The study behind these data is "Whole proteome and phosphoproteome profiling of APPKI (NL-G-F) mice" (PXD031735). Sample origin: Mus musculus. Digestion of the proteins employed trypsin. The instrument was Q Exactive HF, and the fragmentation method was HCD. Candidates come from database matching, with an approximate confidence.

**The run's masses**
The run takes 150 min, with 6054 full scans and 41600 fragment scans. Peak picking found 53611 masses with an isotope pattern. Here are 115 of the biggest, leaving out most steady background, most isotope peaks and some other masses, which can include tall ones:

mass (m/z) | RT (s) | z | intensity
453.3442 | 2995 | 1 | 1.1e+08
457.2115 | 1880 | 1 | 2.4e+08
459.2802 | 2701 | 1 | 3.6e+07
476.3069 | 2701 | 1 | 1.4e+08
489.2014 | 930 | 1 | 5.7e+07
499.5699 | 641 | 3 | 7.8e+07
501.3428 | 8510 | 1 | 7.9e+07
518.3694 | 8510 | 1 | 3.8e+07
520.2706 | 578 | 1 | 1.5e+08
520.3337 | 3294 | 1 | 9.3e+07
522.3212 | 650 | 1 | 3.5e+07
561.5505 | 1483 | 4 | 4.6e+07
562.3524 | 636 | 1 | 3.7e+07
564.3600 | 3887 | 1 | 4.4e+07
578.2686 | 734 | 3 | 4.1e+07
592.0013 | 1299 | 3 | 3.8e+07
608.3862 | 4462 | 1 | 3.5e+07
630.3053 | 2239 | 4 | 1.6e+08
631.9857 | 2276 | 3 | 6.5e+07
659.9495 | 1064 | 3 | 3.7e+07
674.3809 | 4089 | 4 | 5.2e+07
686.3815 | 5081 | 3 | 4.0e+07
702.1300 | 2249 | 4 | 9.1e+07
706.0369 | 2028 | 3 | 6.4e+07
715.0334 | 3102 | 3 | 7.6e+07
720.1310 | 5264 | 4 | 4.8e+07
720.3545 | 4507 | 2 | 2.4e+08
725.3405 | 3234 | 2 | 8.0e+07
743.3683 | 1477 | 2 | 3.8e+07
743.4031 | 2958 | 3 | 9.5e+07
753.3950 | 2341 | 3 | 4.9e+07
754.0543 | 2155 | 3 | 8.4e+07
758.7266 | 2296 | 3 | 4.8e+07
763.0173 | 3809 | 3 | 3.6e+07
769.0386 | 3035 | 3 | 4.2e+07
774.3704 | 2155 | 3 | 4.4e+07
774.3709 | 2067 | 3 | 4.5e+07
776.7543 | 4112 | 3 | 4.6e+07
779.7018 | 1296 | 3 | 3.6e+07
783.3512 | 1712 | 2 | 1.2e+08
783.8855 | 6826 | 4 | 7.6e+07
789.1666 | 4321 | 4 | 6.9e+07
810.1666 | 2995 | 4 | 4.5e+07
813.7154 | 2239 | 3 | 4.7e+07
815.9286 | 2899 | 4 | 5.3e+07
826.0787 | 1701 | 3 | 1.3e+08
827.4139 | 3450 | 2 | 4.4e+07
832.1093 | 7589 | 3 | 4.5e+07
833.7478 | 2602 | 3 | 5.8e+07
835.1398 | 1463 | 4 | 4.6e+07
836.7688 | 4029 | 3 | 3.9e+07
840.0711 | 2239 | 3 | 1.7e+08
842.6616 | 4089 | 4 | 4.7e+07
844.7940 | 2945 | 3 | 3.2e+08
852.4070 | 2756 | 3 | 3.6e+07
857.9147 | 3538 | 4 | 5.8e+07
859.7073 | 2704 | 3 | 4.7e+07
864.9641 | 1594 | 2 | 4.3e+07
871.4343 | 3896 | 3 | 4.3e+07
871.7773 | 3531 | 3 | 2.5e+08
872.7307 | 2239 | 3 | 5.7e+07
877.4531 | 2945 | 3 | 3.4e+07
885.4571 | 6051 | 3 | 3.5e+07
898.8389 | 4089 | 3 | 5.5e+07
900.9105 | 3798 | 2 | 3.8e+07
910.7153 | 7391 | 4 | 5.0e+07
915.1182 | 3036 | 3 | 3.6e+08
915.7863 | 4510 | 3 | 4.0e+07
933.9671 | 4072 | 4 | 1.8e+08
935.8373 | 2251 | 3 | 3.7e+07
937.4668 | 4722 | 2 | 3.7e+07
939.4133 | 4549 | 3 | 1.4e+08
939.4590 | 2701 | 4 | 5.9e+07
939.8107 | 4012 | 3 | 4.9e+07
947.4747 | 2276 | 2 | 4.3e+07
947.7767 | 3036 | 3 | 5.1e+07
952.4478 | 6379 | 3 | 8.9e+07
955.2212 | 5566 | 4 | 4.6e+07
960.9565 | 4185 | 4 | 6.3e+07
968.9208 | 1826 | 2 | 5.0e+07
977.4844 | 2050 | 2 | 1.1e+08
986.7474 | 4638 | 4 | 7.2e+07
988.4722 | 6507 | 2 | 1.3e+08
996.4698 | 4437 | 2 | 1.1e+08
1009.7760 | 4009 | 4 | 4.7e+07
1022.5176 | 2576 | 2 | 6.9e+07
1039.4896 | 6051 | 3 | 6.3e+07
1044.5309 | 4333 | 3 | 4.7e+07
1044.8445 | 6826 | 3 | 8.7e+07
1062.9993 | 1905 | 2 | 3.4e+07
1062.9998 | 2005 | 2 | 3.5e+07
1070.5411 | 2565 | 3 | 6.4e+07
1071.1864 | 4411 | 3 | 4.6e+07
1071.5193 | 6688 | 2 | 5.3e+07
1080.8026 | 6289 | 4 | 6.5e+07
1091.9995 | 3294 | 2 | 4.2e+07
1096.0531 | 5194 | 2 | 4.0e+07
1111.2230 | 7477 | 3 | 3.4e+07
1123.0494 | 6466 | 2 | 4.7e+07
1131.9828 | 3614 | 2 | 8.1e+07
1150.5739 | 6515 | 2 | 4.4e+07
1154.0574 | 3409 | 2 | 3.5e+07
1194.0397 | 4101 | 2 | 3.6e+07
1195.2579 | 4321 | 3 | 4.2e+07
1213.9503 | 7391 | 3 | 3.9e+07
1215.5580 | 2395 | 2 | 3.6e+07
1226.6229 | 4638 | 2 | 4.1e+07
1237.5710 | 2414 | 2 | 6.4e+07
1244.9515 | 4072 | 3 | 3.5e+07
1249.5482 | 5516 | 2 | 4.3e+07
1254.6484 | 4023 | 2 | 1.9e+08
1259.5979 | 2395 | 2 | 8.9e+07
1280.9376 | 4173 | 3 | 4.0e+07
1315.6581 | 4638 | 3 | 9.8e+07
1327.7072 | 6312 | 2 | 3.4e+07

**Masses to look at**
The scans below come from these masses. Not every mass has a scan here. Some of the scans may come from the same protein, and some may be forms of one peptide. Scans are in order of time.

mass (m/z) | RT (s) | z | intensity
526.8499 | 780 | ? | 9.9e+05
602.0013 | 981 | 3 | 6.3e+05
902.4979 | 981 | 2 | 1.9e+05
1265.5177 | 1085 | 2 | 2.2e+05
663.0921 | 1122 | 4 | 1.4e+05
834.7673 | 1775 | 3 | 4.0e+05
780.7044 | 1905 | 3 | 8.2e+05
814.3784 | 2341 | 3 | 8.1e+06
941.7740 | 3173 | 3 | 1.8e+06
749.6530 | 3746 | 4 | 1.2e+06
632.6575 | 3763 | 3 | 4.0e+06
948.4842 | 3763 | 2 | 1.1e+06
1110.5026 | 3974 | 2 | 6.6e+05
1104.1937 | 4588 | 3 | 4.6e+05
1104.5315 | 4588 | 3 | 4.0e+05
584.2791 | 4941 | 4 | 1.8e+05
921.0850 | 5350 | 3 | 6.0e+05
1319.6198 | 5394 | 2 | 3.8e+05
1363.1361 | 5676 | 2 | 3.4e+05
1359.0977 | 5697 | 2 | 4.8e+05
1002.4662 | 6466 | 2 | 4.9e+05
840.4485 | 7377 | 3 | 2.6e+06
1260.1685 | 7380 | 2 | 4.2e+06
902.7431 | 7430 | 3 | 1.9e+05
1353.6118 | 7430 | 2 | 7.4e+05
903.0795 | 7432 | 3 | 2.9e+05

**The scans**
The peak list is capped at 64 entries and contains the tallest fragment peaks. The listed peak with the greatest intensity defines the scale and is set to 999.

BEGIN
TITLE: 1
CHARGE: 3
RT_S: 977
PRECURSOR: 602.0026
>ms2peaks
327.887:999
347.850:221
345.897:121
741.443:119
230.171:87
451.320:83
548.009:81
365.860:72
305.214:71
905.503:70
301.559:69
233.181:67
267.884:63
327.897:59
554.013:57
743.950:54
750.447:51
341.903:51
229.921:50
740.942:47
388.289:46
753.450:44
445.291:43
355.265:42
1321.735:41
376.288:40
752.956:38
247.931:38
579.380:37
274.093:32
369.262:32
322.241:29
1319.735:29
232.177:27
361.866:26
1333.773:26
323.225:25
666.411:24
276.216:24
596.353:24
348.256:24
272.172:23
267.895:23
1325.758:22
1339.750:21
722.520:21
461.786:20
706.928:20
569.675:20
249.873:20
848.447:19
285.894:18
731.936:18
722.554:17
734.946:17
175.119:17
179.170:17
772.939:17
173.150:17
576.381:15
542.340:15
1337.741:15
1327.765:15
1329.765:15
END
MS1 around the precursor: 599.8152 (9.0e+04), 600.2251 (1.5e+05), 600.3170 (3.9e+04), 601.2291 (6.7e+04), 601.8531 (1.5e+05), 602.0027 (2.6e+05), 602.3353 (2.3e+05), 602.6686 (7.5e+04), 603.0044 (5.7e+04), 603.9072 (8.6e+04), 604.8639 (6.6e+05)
Leading candidate: (+304.21)-K(+304.21)M(+15.99)S(+79.97)SSGAK(+304.21)
Probability correct: 0.80
Other possibilities: (+304.21)-K(+304.21)M(+15.99)SS(+79.97)SGAK(+304.21) (confidence 0.10)
The fragments leave the site open.
From: 2',3'-cyclic-nucleotide 3'-phosphodiesterase (Cnp, P16330)
Fragment annotation (best match): 451.32 y1+ | 305.21 cleaved tag | 753.45 y5+ | 579.38 y3+ | 369.26 b1++ | 666.41 y4+

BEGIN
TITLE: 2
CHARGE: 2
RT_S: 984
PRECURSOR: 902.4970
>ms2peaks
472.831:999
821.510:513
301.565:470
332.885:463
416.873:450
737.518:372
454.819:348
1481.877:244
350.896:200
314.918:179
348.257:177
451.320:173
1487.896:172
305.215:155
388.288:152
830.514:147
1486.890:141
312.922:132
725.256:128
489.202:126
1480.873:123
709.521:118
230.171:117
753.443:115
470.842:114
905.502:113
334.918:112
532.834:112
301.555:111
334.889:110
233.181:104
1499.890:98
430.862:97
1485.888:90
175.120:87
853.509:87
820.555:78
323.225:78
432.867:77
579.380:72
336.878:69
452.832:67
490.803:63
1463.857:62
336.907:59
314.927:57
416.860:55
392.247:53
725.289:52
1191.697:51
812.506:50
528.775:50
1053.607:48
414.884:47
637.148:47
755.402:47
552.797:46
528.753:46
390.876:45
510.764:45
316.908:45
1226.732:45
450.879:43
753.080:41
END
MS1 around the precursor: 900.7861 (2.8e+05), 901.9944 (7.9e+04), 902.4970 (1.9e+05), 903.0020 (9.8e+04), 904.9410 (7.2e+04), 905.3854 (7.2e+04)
Leading candidate: (+304.21)-K(+304.21)M(+15.99)S(+79.97)SSGAK(+304.21)
Probability correct: 0.85
From: 2',3'-cyclic-nucleotide 3'-phosphodiesterase (Cnp, P16330)
Fragment annotation: 737.52 b1+ | 451.32 y1+ | 305.22 cleaved tag | 709.52 a1+ | 753.44 y5+ | 853.51 precursor-H3PO4++ | 820.56 b2-CH4SO+ | 579.38 y3+

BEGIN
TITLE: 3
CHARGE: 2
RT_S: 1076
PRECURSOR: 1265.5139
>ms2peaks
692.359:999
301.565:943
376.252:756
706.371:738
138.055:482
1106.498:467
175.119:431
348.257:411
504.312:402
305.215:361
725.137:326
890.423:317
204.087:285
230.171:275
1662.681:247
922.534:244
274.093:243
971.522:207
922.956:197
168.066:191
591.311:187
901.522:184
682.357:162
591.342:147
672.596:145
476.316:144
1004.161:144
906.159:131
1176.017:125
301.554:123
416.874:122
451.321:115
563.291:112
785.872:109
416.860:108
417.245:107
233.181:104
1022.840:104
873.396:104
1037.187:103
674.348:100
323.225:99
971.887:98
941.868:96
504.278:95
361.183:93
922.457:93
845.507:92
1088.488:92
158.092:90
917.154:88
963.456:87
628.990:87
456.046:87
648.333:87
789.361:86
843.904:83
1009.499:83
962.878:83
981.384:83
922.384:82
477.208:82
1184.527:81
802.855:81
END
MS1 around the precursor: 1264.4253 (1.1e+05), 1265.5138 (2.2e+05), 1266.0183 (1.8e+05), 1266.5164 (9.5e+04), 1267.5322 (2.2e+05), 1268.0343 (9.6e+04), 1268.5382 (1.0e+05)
Leading candidate: (+304.21)-AQSN(+0.98)GS(+79.97)GNGSDSEM(+15.99)DTSSLER
Probability correct: 0.85
From: Rho GTPase-activating protein 35 (Arhgap35, Q91YM2)
Fragment annotation: 692.36 y6+ | 376.25 b1+ | 706.37 b4+ | 1106.50 y10-CH4SO+ | 175.12 y1+ | 348.26 a1+ | 504.31 b2+ | 305.22 cleaved tag | 890.42 y8-CH4SO+ | 591.31 y5+ | 591.34 b3+ | 476.32 a2+ | 417.25 y3+ | 674.35 y6-H2O+ | 504.28 y4+ | 158.09 y1-NH3+

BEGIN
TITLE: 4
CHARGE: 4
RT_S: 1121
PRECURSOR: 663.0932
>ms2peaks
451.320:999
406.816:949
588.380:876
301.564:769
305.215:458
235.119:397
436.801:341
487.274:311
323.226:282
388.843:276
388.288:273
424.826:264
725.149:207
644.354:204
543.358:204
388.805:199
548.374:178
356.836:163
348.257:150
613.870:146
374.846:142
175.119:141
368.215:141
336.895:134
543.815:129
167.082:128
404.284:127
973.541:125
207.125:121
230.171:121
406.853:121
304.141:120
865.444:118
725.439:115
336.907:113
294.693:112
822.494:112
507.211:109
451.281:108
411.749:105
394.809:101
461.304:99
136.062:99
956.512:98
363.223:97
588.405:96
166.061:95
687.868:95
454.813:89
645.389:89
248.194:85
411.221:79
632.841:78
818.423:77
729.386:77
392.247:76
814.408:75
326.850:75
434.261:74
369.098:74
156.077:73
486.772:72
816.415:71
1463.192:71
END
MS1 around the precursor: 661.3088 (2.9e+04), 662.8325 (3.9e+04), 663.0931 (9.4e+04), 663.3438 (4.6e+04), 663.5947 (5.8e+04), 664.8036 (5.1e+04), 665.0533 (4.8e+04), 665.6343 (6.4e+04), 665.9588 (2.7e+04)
Leading candidate: (+304.21)-VRPNSDLSNSTGQS(+79.97)PHHK(+304.21)
Probability correct: 0.60
Other possibilities: (+304.21)-VRPNSDLSNST(+79.97)GQSPHHK(+304.21) (confidence 0.35)
The fragments leave the site open.
From: MAP/microtubule affinity-regulating kinase 3 (Mark3, Q03141)
Fragment annotation (best match): 451.32 y1+ | 588.38 y2+ | 305.22 cleaved tag | 487.27 b6++ | 644.35 b9++ | 543.36 b2-NH3+ | 543.82 b7++ | 404.28 b1+ | 973.54 b6+ | 865.44 b14-H3PO4++ | 725.44 y3+ | 294.69 y2++ | 822.49 y4+ | 411.75 y4++ | 956.51 b6-NH3+ | 363.22 y3++ | 687.87 b10++ | 632.84 y9-H3PO4++ | 729.39 b11-H2O++

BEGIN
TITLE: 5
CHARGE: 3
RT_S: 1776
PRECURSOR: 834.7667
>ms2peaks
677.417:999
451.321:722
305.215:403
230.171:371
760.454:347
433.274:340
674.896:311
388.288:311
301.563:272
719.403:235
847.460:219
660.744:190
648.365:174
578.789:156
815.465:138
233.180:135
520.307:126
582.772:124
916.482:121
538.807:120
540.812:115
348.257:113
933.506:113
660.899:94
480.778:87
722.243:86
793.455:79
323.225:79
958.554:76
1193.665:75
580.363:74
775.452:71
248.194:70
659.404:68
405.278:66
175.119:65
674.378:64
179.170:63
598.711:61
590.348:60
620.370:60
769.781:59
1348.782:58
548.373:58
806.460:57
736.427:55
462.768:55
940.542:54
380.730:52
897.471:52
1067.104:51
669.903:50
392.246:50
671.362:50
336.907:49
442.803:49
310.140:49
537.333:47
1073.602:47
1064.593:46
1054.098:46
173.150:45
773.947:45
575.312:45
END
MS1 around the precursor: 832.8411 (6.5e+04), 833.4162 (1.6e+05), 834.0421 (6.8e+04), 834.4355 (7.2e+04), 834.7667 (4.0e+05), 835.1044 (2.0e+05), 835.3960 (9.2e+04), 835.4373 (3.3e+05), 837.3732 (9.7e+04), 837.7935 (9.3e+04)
Leading candidate: (+304.21)-QSQAQS(+79.97)K(+304.21)PTT(+79.97)PEK(+304.21)
Probability correct: 0.98
From: Brefeldin A-inhibited guanine nucleotide-exchange protein 2 (Arfgef2, A2A5R2)
Fragment annotation: 677.42 y3+ | 451.32 y1+ | 305.22 cleaved tag | 760.45 y4-H3PO4+ | 433.27 b1+ | 674.90 b7-H3PO4++ | 719.40 b4+ | 847.46 b5+ | 648.37 b3+ | 520.31 b2+ | 916.48 b6-H3PO4+ | 958.55 y6-H3PO4+ | 580.36 y2+ | 659.40 y3-H2O+ | 405.28 a1+ | 620.37 a3+ | 1348.78 b7-H3PO4+ | 380.73 y4-H3PO4++ | 773.95 b9-H3PO4++

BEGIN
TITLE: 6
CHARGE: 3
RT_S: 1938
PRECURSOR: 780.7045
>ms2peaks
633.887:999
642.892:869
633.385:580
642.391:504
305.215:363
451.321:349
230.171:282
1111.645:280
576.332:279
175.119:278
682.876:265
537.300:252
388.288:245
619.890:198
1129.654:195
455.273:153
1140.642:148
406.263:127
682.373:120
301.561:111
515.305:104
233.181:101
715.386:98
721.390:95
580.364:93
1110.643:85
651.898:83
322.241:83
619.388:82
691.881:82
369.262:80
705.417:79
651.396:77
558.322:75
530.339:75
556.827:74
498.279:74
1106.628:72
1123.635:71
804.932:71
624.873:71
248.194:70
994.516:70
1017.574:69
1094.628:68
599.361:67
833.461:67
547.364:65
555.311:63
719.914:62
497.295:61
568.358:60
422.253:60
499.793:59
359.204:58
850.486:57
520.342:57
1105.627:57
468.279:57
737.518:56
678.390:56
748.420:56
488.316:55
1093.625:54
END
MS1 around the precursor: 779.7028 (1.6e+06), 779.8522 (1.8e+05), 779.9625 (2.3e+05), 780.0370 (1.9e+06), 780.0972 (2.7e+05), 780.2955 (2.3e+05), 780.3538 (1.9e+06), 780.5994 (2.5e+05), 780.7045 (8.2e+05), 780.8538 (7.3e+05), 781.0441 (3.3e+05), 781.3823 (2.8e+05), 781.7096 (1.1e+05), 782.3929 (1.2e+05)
Leading candidate: (+304.21)-YSPS(+79.97)QNS(+79.97)PIHHIPSRR
Probability correct: 0.60
Other possibilities: (+304.21)-YS(+79.97)PSQNS(+79.97)PIHHIPSRR (confidence 0.20)
The fragments leave the site open.
From: Bcl-2-associated transcription factor 1 (Bclaf1, Q8K019), if the peptide is right
Fragment annotation (best match): 305.22 cleaved tag | 175.12 y1+ | 537.30 b2-H2O+ | 515.31 y4+ | 721.39 b4-H3PO4+ | 556.83 y9++ | 498.28 y4-NH3+ | 1094.63 y9-H2O+ | 555.31 b2+ | 497.30 y4-H2O+ | 468.28 b1+ | 748.42 y6-NH3+

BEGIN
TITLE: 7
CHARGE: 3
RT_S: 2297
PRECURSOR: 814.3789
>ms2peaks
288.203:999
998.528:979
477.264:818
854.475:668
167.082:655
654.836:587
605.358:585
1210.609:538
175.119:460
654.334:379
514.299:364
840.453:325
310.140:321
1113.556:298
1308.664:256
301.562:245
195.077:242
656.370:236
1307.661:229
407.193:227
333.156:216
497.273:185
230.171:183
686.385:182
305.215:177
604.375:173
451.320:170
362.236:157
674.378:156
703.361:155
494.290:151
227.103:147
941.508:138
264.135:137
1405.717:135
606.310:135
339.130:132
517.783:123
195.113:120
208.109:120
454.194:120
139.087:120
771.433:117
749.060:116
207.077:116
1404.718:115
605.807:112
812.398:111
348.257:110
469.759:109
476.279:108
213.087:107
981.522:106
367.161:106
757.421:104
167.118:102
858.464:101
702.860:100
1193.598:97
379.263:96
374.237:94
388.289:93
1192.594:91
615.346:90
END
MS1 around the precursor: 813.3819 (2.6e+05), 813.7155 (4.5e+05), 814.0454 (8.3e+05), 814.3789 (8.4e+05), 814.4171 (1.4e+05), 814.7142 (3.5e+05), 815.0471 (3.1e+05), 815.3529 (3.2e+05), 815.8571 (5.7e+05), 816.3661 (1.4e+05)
Leading candidate: unassigned

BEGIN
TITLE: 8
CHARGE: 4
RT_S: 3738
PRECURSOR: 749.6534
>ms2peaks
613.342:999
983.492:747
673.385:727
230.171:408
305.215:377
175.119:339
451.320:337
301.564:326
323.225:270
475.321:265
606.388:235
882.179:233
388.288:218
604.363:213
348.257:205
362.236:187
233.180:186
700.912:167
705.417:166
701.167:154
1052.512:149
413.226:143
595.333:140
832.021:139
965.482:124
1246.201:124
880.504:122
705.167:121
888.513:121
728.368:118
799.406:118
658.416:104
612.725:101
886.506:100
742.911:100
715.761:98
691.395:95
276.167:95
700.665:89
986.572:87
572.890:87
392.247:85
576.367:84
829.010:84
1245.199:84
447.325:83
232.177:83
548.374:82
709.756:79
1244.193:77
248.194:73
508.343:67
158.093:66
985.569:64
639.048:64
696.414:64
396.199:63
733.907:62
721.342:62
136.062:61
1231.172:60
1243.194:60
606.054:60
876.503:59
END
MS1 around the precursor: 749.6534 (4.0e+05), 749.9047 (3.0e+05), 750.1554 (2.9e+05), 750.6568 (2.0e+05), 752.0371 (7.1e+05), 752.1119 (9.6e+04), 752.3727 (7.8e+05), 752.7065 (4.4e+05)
Leading candidate: (+304.21)-GLES(+79.97)PLK(+304.21)K(+304.21)S(+79.97)PSADSIHTR
Probability correct: 0.95
From: Phosphatidylinositide phosphatase SAC2 (Inpp5f, Q8CDA1)
Fragment annotation: 613.34 y5+ | 983.49 y9+ | 673.39 b4-H3PO4+ | 305.22 cleaved tag | 175.12 y1+ | 475.32 b2+ | 604.36 b3+ | 362.24 b1+ | 1052.51 y10-H3PO4+ | 413.23 y3+ | 595.33 y5-H2O+ | 965.48 y9-H2O+ | 728.37 y6+ | 799.41 y7+ | 658.42 b7-H3PO4++ | 742.91 y11-H3PO4++ | 276.17 y2+ | 576.37 a3+ | 447.33 a2+ | 158.09 y1-NH3+ | 396.20 y3-NH3+ | 1243.19 b15-H3PO4++

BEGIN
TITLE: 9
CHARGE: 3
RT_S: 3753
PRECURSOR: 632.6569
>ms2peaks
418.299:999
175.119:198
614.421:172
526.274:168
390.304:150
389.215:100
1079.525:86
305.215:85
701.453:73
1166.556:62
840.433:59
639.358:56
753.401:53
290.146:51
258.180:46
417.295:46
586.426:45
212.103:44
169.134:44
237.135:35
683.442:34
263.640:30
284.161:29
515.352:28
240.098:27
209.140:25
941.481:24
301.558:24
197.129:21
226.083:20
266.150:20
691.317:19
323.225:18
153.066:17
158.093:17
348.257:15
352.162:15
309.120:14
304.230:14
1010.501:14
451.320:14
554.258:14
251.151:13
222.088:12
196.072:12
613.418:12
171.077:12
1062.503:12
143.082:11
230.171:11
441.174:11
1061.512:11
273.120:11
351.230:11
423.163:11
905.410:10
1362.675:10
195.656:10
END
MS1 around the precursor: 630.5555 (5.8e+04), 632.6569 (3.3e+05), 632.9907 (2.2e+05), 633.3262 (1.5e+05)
Leading candidate: (+304.21)-LPVSSS(+79.97)TSNLHVDR
Probability correct: 0.65
Other possibilities: (+304.21)-LPVSS(+79.97)STSNLHVDR (confidence 0.30)
The fragments leave the site open.
From: Tetratricopeptide repeat protein 7B (Ttc7b, E9Q6P5)
Fragment annotation (best match): 418.30 b1+ | 175.12 y1+ | 614.42 b3+ | 526.27 y4+ | 390.30 a1+ | 389.22 y3+ | 305.22 cleaved tag | 701.45 b4+ | 840.43 y7+ | 639.36 y5+ | 753.40 y6+ | 290.15 y2+ | 586.43 a3+ | 169.13 int. PV-CO | 237.14 int. HV | 683.44 b4-H2O+ | 263.64 y4++ | 284.16 int. PVS | 515.35 b2+ | 209.14 int. HV-CO | 941.48 y8+ | 197.13 int. PV | 266.15 int. PVS-H2O | 158.09 y1-NH3+ | 352.16 int. HVD | 1010.50 y9-H3PO4+ | 251.15 int. LH | 273.12 y2-NH3+

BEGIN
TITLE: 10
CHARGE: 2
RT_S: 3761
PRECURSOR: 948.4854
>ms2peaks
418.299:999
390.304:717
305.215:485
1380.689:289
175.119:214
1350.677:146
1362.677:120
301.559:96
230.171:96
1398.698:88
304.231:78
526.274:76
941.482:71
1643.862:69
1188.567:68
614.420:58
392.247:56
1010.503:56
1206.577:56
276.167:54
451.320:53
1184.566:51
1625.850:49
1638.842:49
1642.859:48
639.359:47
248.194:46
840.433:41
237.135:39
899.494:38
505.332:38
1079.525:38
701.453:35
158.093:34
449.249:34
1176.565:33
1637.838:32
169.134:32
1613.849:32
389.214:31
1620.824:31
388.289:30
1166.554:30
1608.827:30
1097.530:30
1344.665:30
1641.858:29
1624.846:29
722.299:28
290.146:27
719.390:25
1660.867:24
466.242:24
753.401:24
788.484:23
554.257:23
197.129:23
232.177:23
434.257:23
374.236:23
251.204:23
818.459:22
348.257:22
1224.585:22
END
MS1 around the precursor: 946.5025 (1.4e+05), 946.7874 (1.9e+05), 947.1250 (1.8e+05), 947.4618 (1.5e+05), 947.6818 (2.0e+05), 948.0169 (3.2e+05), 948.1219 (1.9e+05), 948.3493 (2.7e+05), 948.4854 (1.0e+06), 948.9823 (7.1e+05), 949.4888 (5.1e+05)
Leading candidate: (+304.21)-LPVSSS(+79.97)TSNLHVDR
Probability correct: 0.95
From: Tetratricopeptide repeat protein 7B (Ttc7b, E9Q6P5)
Fragment annotation: 418.30 b1+ | 390.30 a1+ | 305.22 cleaved tag | 1380.69 y13-H3PO4+ | 175.12 y1+ | 526.27 y4+ | 941.48 y8+ | 614.42 b3+ | 1010.50 y9-H3PO4+ | 1184.57 y11-H3PO4+ | 639.36 y5+ | 840.43 y7+ | 237.14 int. HV | 899.49 precursor-H3PO4++ | 701.45 b4+ | 158.09 y1-NH3+ | 169.13 int. PV-CO | 389.21 y3+ | 1097.53 y10-H3PO4+ | 290.15 y2+ | 753.40 y6+ | 788.48 b5+ | 197.13 int. PV

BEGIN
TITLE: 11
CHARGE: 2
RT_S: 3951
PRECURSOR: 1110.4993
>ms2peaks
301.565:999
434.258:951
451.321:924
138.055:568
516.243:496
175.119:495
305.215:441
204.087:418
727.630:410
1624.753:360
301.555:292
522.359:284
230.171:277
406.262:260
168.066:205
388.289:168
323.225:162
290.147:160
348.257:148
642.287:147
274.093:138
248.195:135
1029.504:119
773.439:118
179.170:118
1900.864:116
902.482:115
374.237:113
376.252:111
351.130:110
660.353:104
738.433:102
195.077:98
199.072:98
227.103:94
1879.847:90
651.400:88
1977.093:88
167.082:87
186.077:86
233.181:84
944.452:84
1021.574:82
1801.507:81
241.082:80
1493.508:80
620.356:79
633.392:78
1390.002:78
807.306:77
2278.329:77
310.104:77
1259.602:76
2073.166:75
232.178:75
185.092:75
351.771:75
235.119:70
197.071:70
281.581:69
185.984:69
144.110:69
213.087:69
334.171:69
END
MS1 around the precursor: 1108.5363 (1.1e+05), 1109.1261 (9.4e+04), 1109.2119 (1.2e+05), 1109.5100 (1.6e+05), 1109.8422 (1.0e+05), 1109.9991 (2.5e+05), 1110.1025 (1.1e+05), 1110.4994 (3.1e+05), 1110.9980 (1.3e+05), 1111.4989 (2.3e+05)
Leading candidate: unassigned

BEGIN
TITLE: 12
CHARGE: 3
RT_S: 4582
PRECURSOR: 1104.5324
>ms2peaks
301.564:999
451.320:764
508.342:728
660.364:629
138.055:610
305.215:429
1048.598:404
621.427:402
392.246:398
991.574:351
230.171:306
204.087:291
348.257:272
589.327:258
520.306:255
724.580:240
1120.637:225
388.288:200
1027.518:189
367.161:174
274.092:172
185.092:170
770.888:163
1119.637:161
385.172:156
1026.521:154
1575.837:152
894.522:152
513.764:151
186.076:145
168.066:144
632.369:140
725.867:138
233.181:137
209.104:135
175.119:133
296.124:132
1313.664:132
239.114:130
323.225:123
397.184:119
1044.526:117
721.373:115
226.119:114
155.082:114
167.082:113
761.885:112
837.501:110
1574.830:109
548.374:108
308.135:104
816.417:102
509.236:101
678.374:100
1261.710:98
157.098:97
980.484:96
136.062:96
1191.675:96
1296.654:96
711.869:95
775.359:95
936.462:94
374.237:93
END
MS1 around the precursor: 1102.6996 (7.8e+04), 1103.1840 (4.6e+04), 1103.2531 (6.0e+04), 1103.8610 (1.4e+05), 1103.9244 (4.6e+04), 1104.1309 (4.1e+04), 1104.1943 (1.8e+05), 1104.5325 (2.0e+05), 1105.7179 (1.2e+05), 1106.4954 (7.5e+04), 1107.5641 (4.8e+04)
Leading candidate: (+304.21)-SQSAS(+79.97)S(+79.97)IDVSTHAPSEAAAGPGSELGK(+304.21) isolated at M+2
Probability correct: 0.40
Other possibilities: (+304.21)-SQSAS(+79.97)SIDVS(+79.97)THAPSEAAAGPGSELGK(+304.21) isolated at M+2 (confidence 0.15); (+304.21)-SQSASS(+79.97)IDVS(+79.97)THAPSEAAAGPGSELGK(+304.21) isolated at M+2 (confidence 0.10); (+304.21)-SQSAS(+79.97)SIDVST(+79.97)HAPSEAAAGPGSELGK(+304.21) isolated at M+2 (confidence 0.10)
The fragments leave the site open.
From: Phosphatidylinositide phosphatase SAC2 (Inpp5f, Q8CDA1), if the peptide is right
Fragment annotation (best match): 451.32 y1+ | 508.34 y2+ | 660.36 b4-H2O+ | 305.22 cleaved tag | 1048.60 y8+ | 621.43 y3+ | 392.25 b1+ | 991.57 y7+ | 589.33 b3-H2O+ | 520.31 b2+ | 1120.64 y9+ M+1 | 1119.64 y9+ | 385.17 int. APSE | 1575.84 y14+ M+1 | 894.52 y6+ | 397.18 int. STHA | 226.12 int. AGP | 837.50 y5+ | 1574.83 y14+ | 678.37 b4+ | 1261.71 y11+

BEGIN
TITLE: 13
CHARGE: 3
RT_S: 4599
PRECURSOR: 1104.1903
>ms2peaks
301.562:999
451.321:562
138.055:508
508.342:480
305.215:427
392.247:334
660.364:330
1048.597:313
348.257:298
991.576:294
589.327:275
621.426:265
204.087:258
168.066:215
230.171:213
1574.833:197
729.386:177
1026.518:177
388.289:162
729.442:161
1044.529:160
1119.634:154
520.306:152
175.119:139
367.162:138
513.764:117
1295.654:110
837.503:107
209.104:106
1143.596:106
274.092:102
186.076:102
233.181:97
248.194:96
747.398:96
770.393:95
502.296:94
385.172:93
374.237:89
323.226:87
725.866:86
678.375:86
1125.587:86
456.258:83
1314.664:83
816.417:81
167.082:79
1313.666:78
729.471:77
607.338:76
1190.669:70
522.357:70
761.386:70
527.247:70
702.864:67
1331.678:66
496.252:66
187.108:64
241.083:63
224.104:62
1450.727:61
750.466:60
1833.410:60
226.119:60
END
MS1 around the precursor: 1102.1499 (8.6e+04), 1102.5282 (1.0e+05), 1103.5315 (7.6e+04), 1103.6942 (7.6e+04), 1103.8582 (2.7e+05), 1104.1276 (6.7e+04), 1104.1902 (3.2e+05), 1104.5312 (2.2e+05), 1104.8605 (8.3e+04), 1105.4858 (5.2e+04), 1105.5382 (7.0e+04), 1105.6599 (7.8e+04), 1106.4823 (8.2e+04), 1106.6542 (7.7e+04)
Leading candidate: (+304.21)-SQSAS(+79.97)S(+79.97)IDVSTHAPSEAAAGPGSELGK(+304.21) isolated at M+1
Probability correct: 0.50
Other possibilities: (+304.21)-SQSAS(+79.97)SIDVS(+79.97)THAPSEAAAGPGSELGK(+304.21) isolated at M+1 (confidence 0.20); (+304.21)-SQSAS(+79.97)SIDVST(+79.97)HAPSEAAAGPGSELGK(+304.21) isolated at M+1 (confidence 0.10); (+304.21)-SQSASS(+79.97)IDVS(+79.97)THAPSEAAAGPGSELGK(+304.21) isolated at M+1 (confidence 0.10)
The fragments leave the site open.
From: Phosphatidylinositide phosphatase SAC2 (Inpp5f, Q8CDA1)
Fragment annotation (best match): 451.32 y1+ | 508.34 y2+ | 305.22 cleaved tag | 392.25 b1+ | 660.36 b4-H2O+ | 1048.60 y8+ | 991.58 y7+ | 589.33 b3-H2O+ | 621.43 y3+ | 1574.83 y14+ | 1119.63 y9+ | 520.31 b2+ | 837.50 y5+ | 747.40 b5-H3PO4+ | 502.30 b2-H2O+ | 385.17 int. APSE | 678.38 b4+ | 607.34 b3+ | 1190.67 y10+ | 527.25 int. PSEAAA | 750.47 y4+ | 226.12 int. AGP

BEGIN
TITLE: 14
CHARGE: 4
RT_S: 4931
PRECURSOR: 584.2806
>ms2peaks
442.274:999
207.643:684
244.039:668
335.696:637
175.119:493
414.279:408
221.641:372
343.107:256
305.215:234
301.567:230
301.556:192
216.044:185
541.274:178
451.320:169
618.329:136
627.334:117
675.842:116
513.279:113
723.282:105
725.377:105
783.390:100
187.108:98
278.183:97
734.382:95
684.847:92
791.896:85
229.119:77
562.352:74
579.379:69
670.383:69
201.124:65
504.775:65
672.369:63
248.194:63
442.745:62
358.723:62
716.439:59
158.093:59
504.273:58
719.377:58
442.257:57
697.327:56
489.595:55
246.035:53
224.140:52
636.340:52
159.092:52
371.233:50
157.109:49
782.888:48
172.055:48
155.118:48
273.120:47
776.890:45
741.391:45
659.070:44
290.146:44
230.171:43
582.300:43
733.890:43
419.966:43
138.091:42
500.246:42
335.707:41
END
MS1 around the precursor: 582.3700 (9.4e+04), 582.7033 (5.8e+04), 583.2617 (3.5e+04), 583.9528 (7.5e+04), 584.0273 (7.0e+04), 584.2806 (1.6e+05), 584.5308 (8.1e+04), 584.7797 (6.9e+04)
Leading candidate: (+304.21)-HLDVDLDRQS(+79.97)LS(+79.97)SIDR isolated at M+1
Probability correct: 0.25
Other possibilities: (+304.21)-HLDVDLDRQS(+79.97)LSS(+79.97)IDR isolated at M+1 (confidence 0.15)
The fragments leave the site open.
From: Brefeldin A-inhibited guanine nucleotide-exchange protein 2 (Arfgef2, A2A5R2), if the peptide is right
Fragment annotation (best match): 442.27 b1+ | 335.70 b3++ | 175.12 y1+ | 414.28 a1+ | 221.64 b1++ | 305.22 cleaved tag | 513.28 int. LDRQ | 278.18 b2++ | 670.38 b3+ | 672.37 y6-H3PO4+ | 442.75 b5++ | 158.09 y1-NH3+ | 157.11 y1-H2O+ | 273.12 y2-NH3+ | 290.15 y2+ | 500.25 int. DLDR

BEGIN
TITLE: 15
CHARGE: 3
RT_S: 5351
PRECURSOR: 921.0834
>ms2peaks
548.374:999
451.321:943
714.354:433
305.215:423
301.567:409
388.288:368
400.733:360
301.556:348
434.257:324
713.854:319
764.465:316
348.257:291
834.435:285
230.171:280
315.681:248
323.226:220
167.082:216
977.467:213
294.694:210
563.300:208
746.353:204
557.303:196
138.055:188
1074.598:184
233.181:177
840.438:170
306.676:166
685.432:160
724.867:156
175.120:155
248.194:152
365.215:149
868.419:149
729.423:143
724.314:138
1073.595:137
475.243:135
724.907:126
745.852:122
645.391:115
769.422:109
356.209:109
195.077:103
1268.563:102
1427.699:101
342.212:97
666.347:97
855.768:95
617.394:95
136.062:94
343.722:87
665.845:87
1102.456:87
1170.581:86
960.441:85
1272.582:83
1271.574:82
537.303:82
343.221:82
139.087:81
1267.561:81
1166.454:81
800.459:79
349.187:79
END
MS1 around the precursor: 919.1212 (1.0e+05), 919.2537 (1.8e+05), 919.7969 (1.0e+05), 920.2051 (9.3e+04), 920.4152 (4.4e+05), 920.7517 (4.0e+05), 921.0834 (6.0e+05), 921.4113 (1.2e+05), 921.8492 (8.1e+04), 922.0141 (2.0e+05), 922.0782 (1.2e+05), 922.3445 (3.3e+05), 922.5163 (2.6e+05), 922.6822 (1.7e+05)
Leading candidate: unknown

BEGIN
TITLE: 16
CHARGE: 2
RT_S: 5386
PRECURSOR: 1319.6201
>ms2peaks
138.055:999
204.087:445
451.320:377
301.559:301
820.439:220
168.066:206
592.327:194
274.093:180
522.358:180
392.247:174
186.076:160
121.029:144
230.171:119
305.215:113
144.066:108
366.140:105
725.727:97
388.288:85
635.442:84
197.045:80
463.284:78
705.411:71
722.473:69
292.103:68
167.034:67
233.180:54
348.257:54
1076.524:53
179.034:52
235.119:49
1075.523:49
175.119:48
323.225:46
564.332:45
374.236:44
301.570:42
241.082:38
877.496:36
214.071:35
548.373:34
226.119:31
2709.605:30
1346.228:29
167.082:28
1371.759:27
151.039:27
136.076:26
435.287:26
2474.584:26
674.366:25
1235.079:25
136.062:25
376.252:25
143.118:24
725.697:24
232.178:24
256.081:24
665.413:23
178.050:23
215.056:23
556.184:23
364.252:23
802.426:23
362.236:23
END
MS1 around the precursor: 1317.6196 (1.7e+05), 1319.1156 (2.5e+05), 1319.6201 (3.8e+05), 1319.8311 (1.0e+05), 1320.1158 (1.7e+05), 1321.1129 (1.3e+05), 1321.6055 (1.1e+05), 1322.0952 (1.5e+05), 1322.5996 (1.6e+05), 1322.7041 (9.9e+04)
Leading candidate: (+304.21)-SAELDAS(+79.97)DSSSSS(+79.97)NLSLAK(+304.21) isolated at M+1
Probability correct: 0.20
Other possibilities: (+304.21)-SAELDAS(+79.97)DSSSS(+79.97)SNLSLAK(+304.21) isolated at M+1 (confidence 0.15); (+304.21)-SAELDAS(+79.97)DSSS(+79.97)SSNLSLAK(+304.21) isolated at M+1 (confidence 0.10); (+304.21)-SAELDAS(+79.97)DSS(+79.97)SSSNLSLAK(+304.21) isolated at M+1 (confidence 0.10)
The fragments leave the site open.
From: MAP/microtubule affinity-regulating kinase 3 (Mark3, Q03141), if the peptide is right
Fragment annotation (best match): 451.32 y1+ | 820.44 b5+ | 592.33 b3+ | 522.36 y2+ | 392.25 b1+ | 305.22 cleaved tag | 635.44 y3+ | 463.28 b2+ | 705.41 b4+ | 722.47 y4+ | 1076.52 b8-H3PO4+ M+1 | 1075.52 b8-H3PO4+ | 564.33 a3+ | 435.29 a2+ | 364.25 a1+ | 802.43 b5-H2O+

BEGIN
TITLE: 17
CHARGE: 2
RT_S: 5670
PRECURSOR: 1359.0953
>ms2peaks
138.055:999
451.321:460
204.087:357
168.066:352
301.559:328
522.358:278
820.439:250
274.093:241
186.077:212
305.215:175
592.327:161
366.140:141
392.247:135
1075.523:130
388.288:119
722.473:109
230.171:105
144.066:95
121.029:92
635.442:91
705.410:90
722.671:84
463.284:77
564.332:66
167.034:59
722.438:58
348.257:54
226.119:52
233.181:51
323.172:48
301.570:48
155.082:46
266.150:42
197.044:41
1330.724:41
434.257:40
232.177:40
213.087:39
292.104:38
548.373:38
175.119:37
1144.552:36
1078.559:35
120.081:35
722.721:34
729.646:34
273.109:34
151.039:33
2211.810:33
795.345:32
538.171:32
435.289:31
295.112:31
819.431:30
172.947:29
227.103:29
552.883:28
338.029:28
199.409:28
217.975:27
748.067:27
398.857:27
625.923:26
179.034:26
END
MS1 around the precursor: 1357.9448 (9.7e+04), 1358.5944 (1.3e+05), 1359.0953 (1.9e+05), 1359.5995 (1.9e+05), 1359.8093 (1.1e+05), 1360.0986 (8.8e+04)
Leading candidate: (+304.21)-SAELDAS(+79.97)DSSSS(+79.97)S(+79.97)NLSLAK(+304.21)
Probability correct: 0.10
Other possibilities: (+304.21)-SAELDAS(+79.97)DSSS(+79.97)SS(+79.97)NLSLAK(+304.21) (confidence 0.10); (+304.21)-SAELDAS(+79.97)DSS(+79.97)SSS(+79.97)NLSLAK(+304.21) (confidence 0.10); (+304.21)-SAELDAS(+79.97)DS(+79.97)SSSS(+79.97)NLSLAK(+304.21) (confidence 0.10)
The fragments leave the site open.
From: MAP/microtubule affinity-regulating kinase 3 (Mark3, Q03141), if the peptide is right
Fragment annotation (best match): 451.32 y1+ | 522.36 y2+ | 820.44 b5+ | 305.22 cleaved tag | 592.33 b3+ | 392.25 b1+ | 1075.52 b8-H3PO4+ | 722.47 y4+ | 635.44 y3+ | 705.41 b4+ | 463.28 b2+ | 564.33 a3+ | 435.29 a2+

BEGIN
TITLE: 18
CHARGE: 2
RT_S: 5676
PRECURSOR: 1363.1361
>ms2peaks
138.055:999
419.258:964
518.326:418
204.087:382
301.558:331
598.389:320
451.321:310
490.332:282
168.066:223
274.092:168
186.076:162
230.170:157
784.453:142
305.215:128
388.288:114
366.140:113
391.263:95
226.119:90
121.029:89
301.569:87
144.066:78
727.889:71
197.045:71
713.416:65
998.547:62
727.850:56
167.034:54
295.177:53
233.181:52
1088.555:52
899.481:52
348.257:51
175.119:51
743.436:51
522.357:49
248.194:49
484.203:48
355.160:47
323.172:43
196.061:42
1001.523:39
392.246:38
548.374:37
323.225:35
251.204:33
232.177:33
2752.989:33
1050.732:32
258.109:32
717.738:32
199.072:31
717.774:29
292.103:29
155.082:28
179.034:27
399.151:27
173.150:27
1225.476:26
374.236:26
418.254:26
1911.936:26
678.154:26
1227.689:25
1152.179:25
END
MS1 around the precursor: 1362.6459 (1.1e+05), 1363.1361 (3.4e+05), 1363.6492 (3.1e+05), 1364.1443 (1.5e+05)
Leading candidate: (+304.21)-NVPQEESLEDS(+79.97)DVDADFK(+304.21)
Probability correct: 0.90
From: Importin subunit alpha-4 (Kpna3, O35344)
Fragment annotation: 419.26 b1+ | 518.33 b2+ | 598.39 y2+ | 451.32 y1+ | 490.33 a2+ | 784.45 y4+ | 305.22 cleaved tag | 391.26 a1+ | 713.42 y3+ | 998.55 y6+ | 1088.56 b7+ | 899.48 y5+ | 743.44 b4+ | 484.20 int. PQEE | 355.16 int. PQE | 1001.52 b6+

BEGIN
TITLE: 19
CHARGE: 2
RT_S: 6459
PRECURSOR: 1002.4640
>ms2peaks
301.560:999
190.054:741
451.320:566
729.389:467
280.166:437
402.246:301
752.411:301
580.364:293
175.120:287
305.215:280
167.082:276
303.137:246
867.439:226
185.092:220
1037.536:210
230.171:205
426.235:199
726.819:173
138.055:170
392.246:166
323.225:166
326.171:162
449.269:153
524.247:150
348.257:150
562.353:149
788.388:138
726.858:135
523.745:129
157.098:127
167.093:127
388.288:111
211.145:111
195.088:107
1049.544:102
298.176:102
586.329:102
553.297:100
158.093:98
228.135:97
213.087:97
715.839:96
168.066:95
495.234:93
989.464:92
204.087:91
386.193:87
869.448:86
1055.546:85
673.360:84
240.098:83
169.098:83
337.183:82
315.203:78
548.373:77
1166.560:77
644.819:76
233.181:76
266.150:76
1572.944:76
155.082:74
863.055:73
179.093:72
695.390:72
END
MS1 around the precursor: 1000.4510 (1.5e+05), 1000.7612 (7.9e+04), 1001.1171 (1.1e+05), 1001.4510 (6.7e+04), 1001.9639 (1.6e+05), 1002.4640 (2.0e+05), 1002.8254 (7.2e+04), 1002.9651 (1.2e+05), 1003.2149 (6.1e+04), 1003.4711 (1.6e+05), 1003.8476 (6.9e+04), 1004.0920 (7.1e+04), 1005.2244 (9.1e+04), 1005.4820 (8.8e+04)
Leading candidate: (+42.01)-M(+15.99)LPSLQES(+79.97)LDGDEK(+304.21)
Probability correct: 0.95
From: Protein Njmu-R1 (Q9CYI0)
Fragment annotation: 190.05 b1+ | 451.32 y1+ | 280.17 int. LPS-H2O | 752.41 y4+ | 580.36 y2+ | 305.22 cleaved tag | 303.14 b2+ | 867.44 y5+ | 426.24 int. PSLQ | 562.35 y2-H2O+ | 1049.54 y7-H3PO4+ | 298.18 int. LPS | 695.39 y3+

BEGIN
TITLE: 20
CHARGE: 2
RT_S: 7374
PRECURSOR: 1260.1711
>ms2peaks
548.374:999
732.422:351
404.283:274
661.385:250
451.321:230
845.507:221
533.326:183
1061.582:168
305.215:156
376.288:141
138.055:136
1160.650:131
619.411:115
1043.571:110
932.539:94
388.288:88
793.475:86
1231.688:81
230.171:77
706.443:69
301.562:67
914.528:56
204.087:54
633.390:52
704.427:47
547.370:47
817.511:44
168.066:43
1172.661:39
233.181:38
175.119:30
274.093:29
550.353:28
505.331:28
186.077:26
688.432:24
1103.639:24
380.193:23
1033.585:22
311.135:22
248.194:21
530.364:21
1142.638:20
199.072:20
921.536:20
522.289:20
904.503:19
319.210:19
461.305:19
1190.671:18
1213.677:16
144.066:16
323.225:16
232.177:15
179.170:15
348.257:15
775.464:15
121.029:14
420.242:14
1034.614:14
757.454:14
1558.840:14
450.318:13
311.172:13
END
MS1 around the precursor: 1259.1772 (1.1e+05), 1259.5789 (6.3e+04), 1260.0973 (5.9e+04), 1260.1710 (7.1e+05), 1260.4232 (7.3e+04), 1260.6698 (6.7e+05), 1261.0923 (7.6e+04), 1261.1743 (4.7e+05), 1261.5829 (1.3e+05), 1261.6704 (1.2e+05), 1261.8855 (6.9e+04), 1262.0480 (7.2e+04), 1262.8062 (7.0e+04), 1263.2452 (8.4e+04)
Leading candidate: (+304.21)-VEQALSEVASS(+79.97)LQSSAPK(+304.21)
Probability correct: 0.70
Other possibilities: (+304.21)-VEQALSEVAS(+79.97)SLQSSAPK(+304.21) (confidence 0.25)
The fragments leave the site open.
From: Tetratricopeptide repeat protein 7B (Ttc7b, E9Q6P5)
Fragment annotation (best match): 548.37 y2+ | 732.42 b4+ | 404.28 b1+ | 661.39 b3+ | 451.32 y1+ | 845.51 b5+ | 533.33 b2+ | 1061.58 b7+ | 305.22 cleaved tag | 376.29 a1+ | 1160.65 b8+ | 619.41 y3+ | 1043.57 b7-H2O+ | 932.54 b6+ | 793.48 y5+ | 1231.69 b9+ | 706.44 y4+ | 914.53 b6-H2O+ | 633.39 a3+ | 704.43 a4+ | 817.51 a5+ | 505.33 a2+ | 688.43 y4-H2O+ | 1103.64 y8-H3PO4+ | 1033.59 a7+ | 530.36 y2-H2O+ | 1142.64 b8-H2O+ | 921.54 y6+ | 904.50 y6-NH3+ | 1190.67 y9-H3PO4+ | 1213.68 b9-H2O+ | 775.46 y5-H2O+ | 1034.61 y7+

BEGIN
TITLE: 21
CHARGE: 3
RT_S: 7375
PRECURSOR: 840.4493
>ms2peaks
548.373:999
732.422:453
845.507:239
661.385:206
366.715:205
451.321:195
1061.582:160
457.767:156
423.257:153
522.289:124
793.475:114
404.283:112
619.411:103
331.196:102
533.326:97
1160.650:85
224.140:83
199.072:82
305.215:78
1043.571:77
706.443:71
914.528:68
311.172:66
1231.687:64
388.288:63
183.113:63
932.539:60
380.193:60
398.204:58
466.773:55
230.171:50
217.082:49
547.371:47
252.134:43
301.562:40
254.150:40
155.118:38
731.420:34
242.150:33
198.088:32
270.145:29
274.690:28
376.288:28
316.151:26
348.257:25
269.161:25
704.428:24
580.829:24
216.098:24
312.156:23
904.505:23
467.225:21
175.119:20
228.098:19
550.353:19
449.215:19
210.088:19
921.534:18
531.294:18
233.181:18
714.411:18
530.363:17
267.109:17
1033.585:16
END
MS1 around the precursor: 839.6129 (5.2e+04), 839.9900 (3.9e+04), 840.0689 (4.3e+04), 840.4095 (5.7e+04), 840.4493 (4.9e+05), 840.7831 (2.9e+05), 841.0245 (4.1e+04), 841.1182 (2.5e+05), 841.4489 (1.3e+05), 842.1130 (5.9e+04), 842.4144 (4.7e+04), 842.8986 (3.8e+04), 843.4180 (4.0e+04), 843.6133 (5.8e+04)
Leading candidate: (+304.21)-VEQALSEVASS(+79.97)LQSSAPK(+304.21)
Probability correct: 0.50
Other possibilities: (+304.21)-VEQALSEVAS(+79.97)SLQSSAPK(+304.21) (confidence 0.45)
The fragments leave the site open.
From: Tetratricopeptide repeat protein 7B (Ttc7b, E9Q6P5)
Fragment annotation (best match): 548.37 y2+ | 732.42 b4+ | 845.51 b5+ | 661.39 b3+ | 451.32 y1+ | 1061.58 b7+ | 793.48 y5+ | 404.28 b1+ | 619.41 y3+ | 533.33 b2+ | 1160.65 b8+ | 199.07 int. SE-H2O | 305.22 cleaved tag | 1043.57 b7-H2O+ | 706.44 y4+ | 914.53 b6-H2O+ | 1231.69 b9+ | 932.54 b6+ | 217.08 int. SE | 242.15 int. LQ | 198.09 int. QS-H2O | 274.69 y2++ | 376.29 a1+ | 316.15 int. SEV | 704.43 a4+ | 216.10 int. QS | 904.51 y6-NH3+ | 921.53 y6+ | 714.41 b4-H2O+ | 530.36 y2-H2O+ | 1033.59 a7+

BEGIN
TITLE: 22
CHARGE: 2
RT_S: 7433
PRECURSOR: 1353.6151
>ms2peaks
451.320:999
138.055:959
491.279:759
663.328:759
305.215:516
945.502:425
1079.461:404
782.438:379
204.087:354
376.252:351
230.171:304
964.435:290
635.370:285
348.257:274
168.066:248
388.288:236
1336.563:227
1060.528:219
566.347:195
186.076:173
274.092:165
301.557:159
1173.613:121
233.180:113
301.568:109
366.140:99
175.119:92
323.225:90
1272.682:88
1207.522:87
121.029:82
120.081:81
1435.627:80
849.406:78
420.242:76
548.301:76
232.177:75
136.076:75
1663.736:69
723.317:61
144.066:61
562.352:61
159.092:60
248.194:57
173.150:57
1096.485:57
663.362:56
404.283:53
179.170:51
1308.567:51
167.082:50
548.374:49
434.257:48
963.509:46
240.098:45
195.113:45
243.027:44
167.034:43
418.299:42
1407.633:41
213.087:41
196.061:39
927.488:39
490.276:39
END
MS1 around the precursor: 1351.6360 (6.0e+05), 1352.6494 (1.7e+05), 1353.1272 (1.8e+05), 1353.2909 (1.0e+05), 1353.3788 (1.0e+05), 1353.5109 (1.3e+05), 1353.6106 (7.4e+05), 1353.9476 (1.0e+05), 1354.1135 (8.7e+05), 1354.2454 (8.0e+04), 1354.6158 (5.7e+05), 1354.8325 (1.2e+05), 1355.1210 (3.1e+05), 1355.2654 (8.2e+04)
Leading candidate: (+304.21)-ADGDWDDQEVLDYFS(+79.97)DK(+304.21)
Probability correct: 0.99
From: Bcl-2-associated transcription factor 1 (Bclaf1, Q8K019)
Fragment annotation: 451.32 y1+ | 491.28 b2+ | 663.33 b4+ | 305.22 cleaved tag | 945.50 y5-H3PO4+ | 1079.46 b7+ | 782.44 y4-H3PO4+ | 376.25 b1+ | 964.44 b6+ | 635.37 y3-H3PO4+ | 348.26 a1+ | 1336.56 b9+ | 1060.53 y6-H3PO4+ | 566.35 y2+ | 1173.61 y7-H3PO4+ | 1272.68 y8-H3PO4+ | 1207.52 b8+ | 120.08 immonium F | 1435.63 b10+ | 849.41 b5+ | 548.30 b3+ | 136.08 immonium Y | 1663.74 b12+ | 159.09 immonium W | 1308.57 a9+ | 1407.63 a10+

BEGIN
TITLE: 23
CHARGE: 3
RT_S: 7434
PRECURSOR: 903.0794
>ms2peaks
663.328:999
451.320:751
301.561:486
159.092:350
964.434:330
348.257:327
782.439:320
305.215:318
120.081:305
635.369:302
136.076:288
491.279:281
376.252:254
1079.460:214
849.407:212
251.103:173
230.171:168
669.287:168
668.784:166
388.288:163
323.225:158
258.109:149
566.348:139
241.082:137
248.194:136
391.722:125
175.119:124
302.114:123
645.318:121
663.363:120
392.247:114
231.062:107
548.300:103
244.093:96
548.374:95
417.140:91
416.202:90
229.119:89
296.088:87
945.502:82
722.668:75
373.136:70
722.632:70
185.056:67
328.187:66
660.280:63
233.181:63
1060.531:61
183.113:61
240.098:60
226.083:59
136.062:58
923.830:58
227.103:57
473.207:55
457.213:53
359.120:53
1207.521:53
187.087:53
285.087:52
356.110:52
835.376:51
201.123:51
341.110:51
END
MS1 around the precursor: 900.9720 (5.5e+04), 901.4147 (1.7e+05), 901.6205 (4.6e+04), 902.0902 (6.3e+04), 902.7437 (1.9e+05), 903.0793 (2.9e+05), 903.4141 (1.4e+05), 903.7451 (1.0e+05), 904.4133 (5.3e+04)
Leading candidate: (+304.21)-ADGDWDDQEVLDYFS(+79.97)DK(+304.21) isolated at M+1
Probability correct: 0.98
From: Bcl-2-associated transcription factor 1 (Bclaf1, Q8K019)
Fragment annotation: 663.33 b4+ | 451.32 y1+ | 159.09 immonium W | 964.43 b6+ | 348.26 a1+ | 782.44 y4-H3PO4+ | 305.22 cleaved tag | 120.08 immonium F | 635.37 y3-H3PO4+ | 136.08 immonium Y | 491.28 b2+ | 376.25 b1+ | 1079.46 b7+ | 849.41 b5+ | 258.11 int. QE | 566.35 y2+ | 391.72 y4-H3PO4++ | 302.11 int. DW | 645.32 b4-H2O+ | 231.06 int. DD | 548.30 b3+ | 244.09 int. DQ | 417.14 int. DWD | 229.12 int. EV | 945.50 y5-H3PO4+ | 373.14 int. DQE | 328.19 int. VLD | 1060.53 y6-H3PO4+ | 240.10 int. QE-H2O | 359.12 int. DDQ | 1207.52 b8+ | 201.12 int. EV-CO

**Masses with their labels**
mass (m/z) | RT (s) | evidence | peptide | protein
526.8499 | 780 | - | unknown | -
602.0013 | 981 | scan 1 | (+304.21)-K(+304.21)M(+15.99)S(+79.97)SSGAK(+304.21) (site uncertain) | Cnp
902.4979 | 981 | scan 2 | (+304.21)-K(+304.21)M(+15.99)S(+79.97)SSGAK(+304.21) | Cnp
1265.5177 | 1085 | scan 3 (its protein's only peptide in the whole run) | (+304.21)-AQSN(+0.98)GS(+79.97)GNGSDSEM(+15.99)DTSSLER | Arhgap35 (rests on one peptide)
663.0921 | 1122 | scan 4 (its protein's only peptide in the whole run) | (+304.21)-VRPNSDLSNSTGQS(+79.97)PHHK(+304.21) (site uncertain) | Mark3 (rests on one peptide)
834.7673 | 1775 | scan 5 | (+304.21)-QSQAQS(+79.97)K(+304.21)PTT(+79.97)PEK(+304.21) | Arfgef2
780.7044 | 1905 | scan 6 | (+304.21)-YSPS(+79.97)QNS(+79.97)PIHHIPSRR (uncertain) | Bclaf1, if the peptide is right
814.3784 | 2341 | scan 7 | unknown | -
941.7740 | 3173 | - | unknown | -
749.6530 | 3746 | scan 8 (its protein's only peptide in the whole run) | (+304.21)-GLES(+79.97)PLK(+304.21)K(+304.21)S(+79.97)PSADSIHTR | Inpp5f (rests on one peptide)
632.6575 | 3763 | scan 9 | (+304.21)-LPVSSS(+79.97)TSNLHVDR (site uncertain) | Ttc7b
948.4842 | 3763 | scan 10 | (+304.21)-LPVSSS(+79.97)TSNLHVDR | Ttc7b
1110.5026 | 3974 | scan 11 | unknown | -
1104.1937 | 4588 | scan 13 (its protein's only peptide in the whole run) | (+304.21)-SQSAS(+79.97)S(+79.97)IDVSTHAPSEAAAGPGSELGK(+304.21) isolated at M+1 (site uncertain) | Inpp5f (rests on one peptide)
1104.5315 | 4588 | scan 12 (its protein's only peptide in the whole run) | (+304.21)-SQSAS(+79.97)S(+79.97)IDVSTHAPSEAAAGPGSELGK(+304.21) isolated at M+2 (only a guess) | Inpp5f, if the peptide is right (rests on one peptide)
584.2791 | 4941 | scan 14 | (+304.21)-HLDVDLDRQS(+79.97)LS(+79.97)SIDR isolated at M+1 (only a guess) | Arfgef2, if the peptide is right
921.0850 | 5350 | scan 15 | unknown | -
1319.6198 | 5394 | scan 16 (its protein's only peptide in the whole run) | (+304.21)-SAELDAS(+79.97)DSSSSS(+79.97)NLSLAK(+304.21) isolated at M+1 (only a guess) | Mark3, if the peptide is right (rests on one peptide)
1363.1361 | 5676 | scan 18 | (+304.21)-NVPQEESLEDS(+79.97)DVDADFK(+304.21) | Kpna3
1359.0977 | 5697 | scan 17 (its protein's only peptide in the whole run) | (+304.21)-SAELDAS(+79.97)DSSSS(+79.97)S(+79.97)NLSLAK(+304.21) (only a guess) | Mark3, if the peptide is right (rests on one peptide)
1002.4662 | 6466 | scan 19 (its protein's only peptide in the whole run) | (+42.01)-M(+15.99)LPSLQES(+79.97)LDGDEK(+304.21) | Protein Njmu-R1 (Q9CYI0) (rests on one peptide)
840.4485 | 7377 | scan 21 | (+304.21)-VEQALSEVASS(+79.97)LQSSAPK(+304.21) (site uncertain) | Ttc7b
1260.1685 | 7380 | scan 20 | (+304.21)-VEQALSEVASS(+79.97)LQSSAPK(+304.21) (site uncertain) | Ttc7b
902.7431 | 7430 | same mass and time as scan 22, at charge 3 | (+304.21)-ADGDWDDQEVLDYFS(+79.97)DK(+304.21) | Bclaf1
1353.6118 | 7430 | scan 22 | (+304.21)-ADGDWDDQEVLDYFS(+79.97)DK(+304.21) | Bclaf1
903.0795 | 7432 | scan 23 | (+304.21)-ADGDWDDQEVLDYFS(+79.97)DK(+304.21) isolated at M+1 | Bclaf1

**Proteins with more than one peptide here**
- Scans 8 and 13: 2 peptides of Phosphatidylinositide phosphatase SAC2 (Inpp5f, Q8CDA1). These scans cover residues 906-950 of its 1132 residues. Scan 12 may belong here too.
- Scans 9, 10, 20 and 21: 2 peptides of Tetratricopeptide repeat protein 7B (Ttc7b, E9Q6P5). These scans cover residues 155-168 and 668-685 of its 843 residues.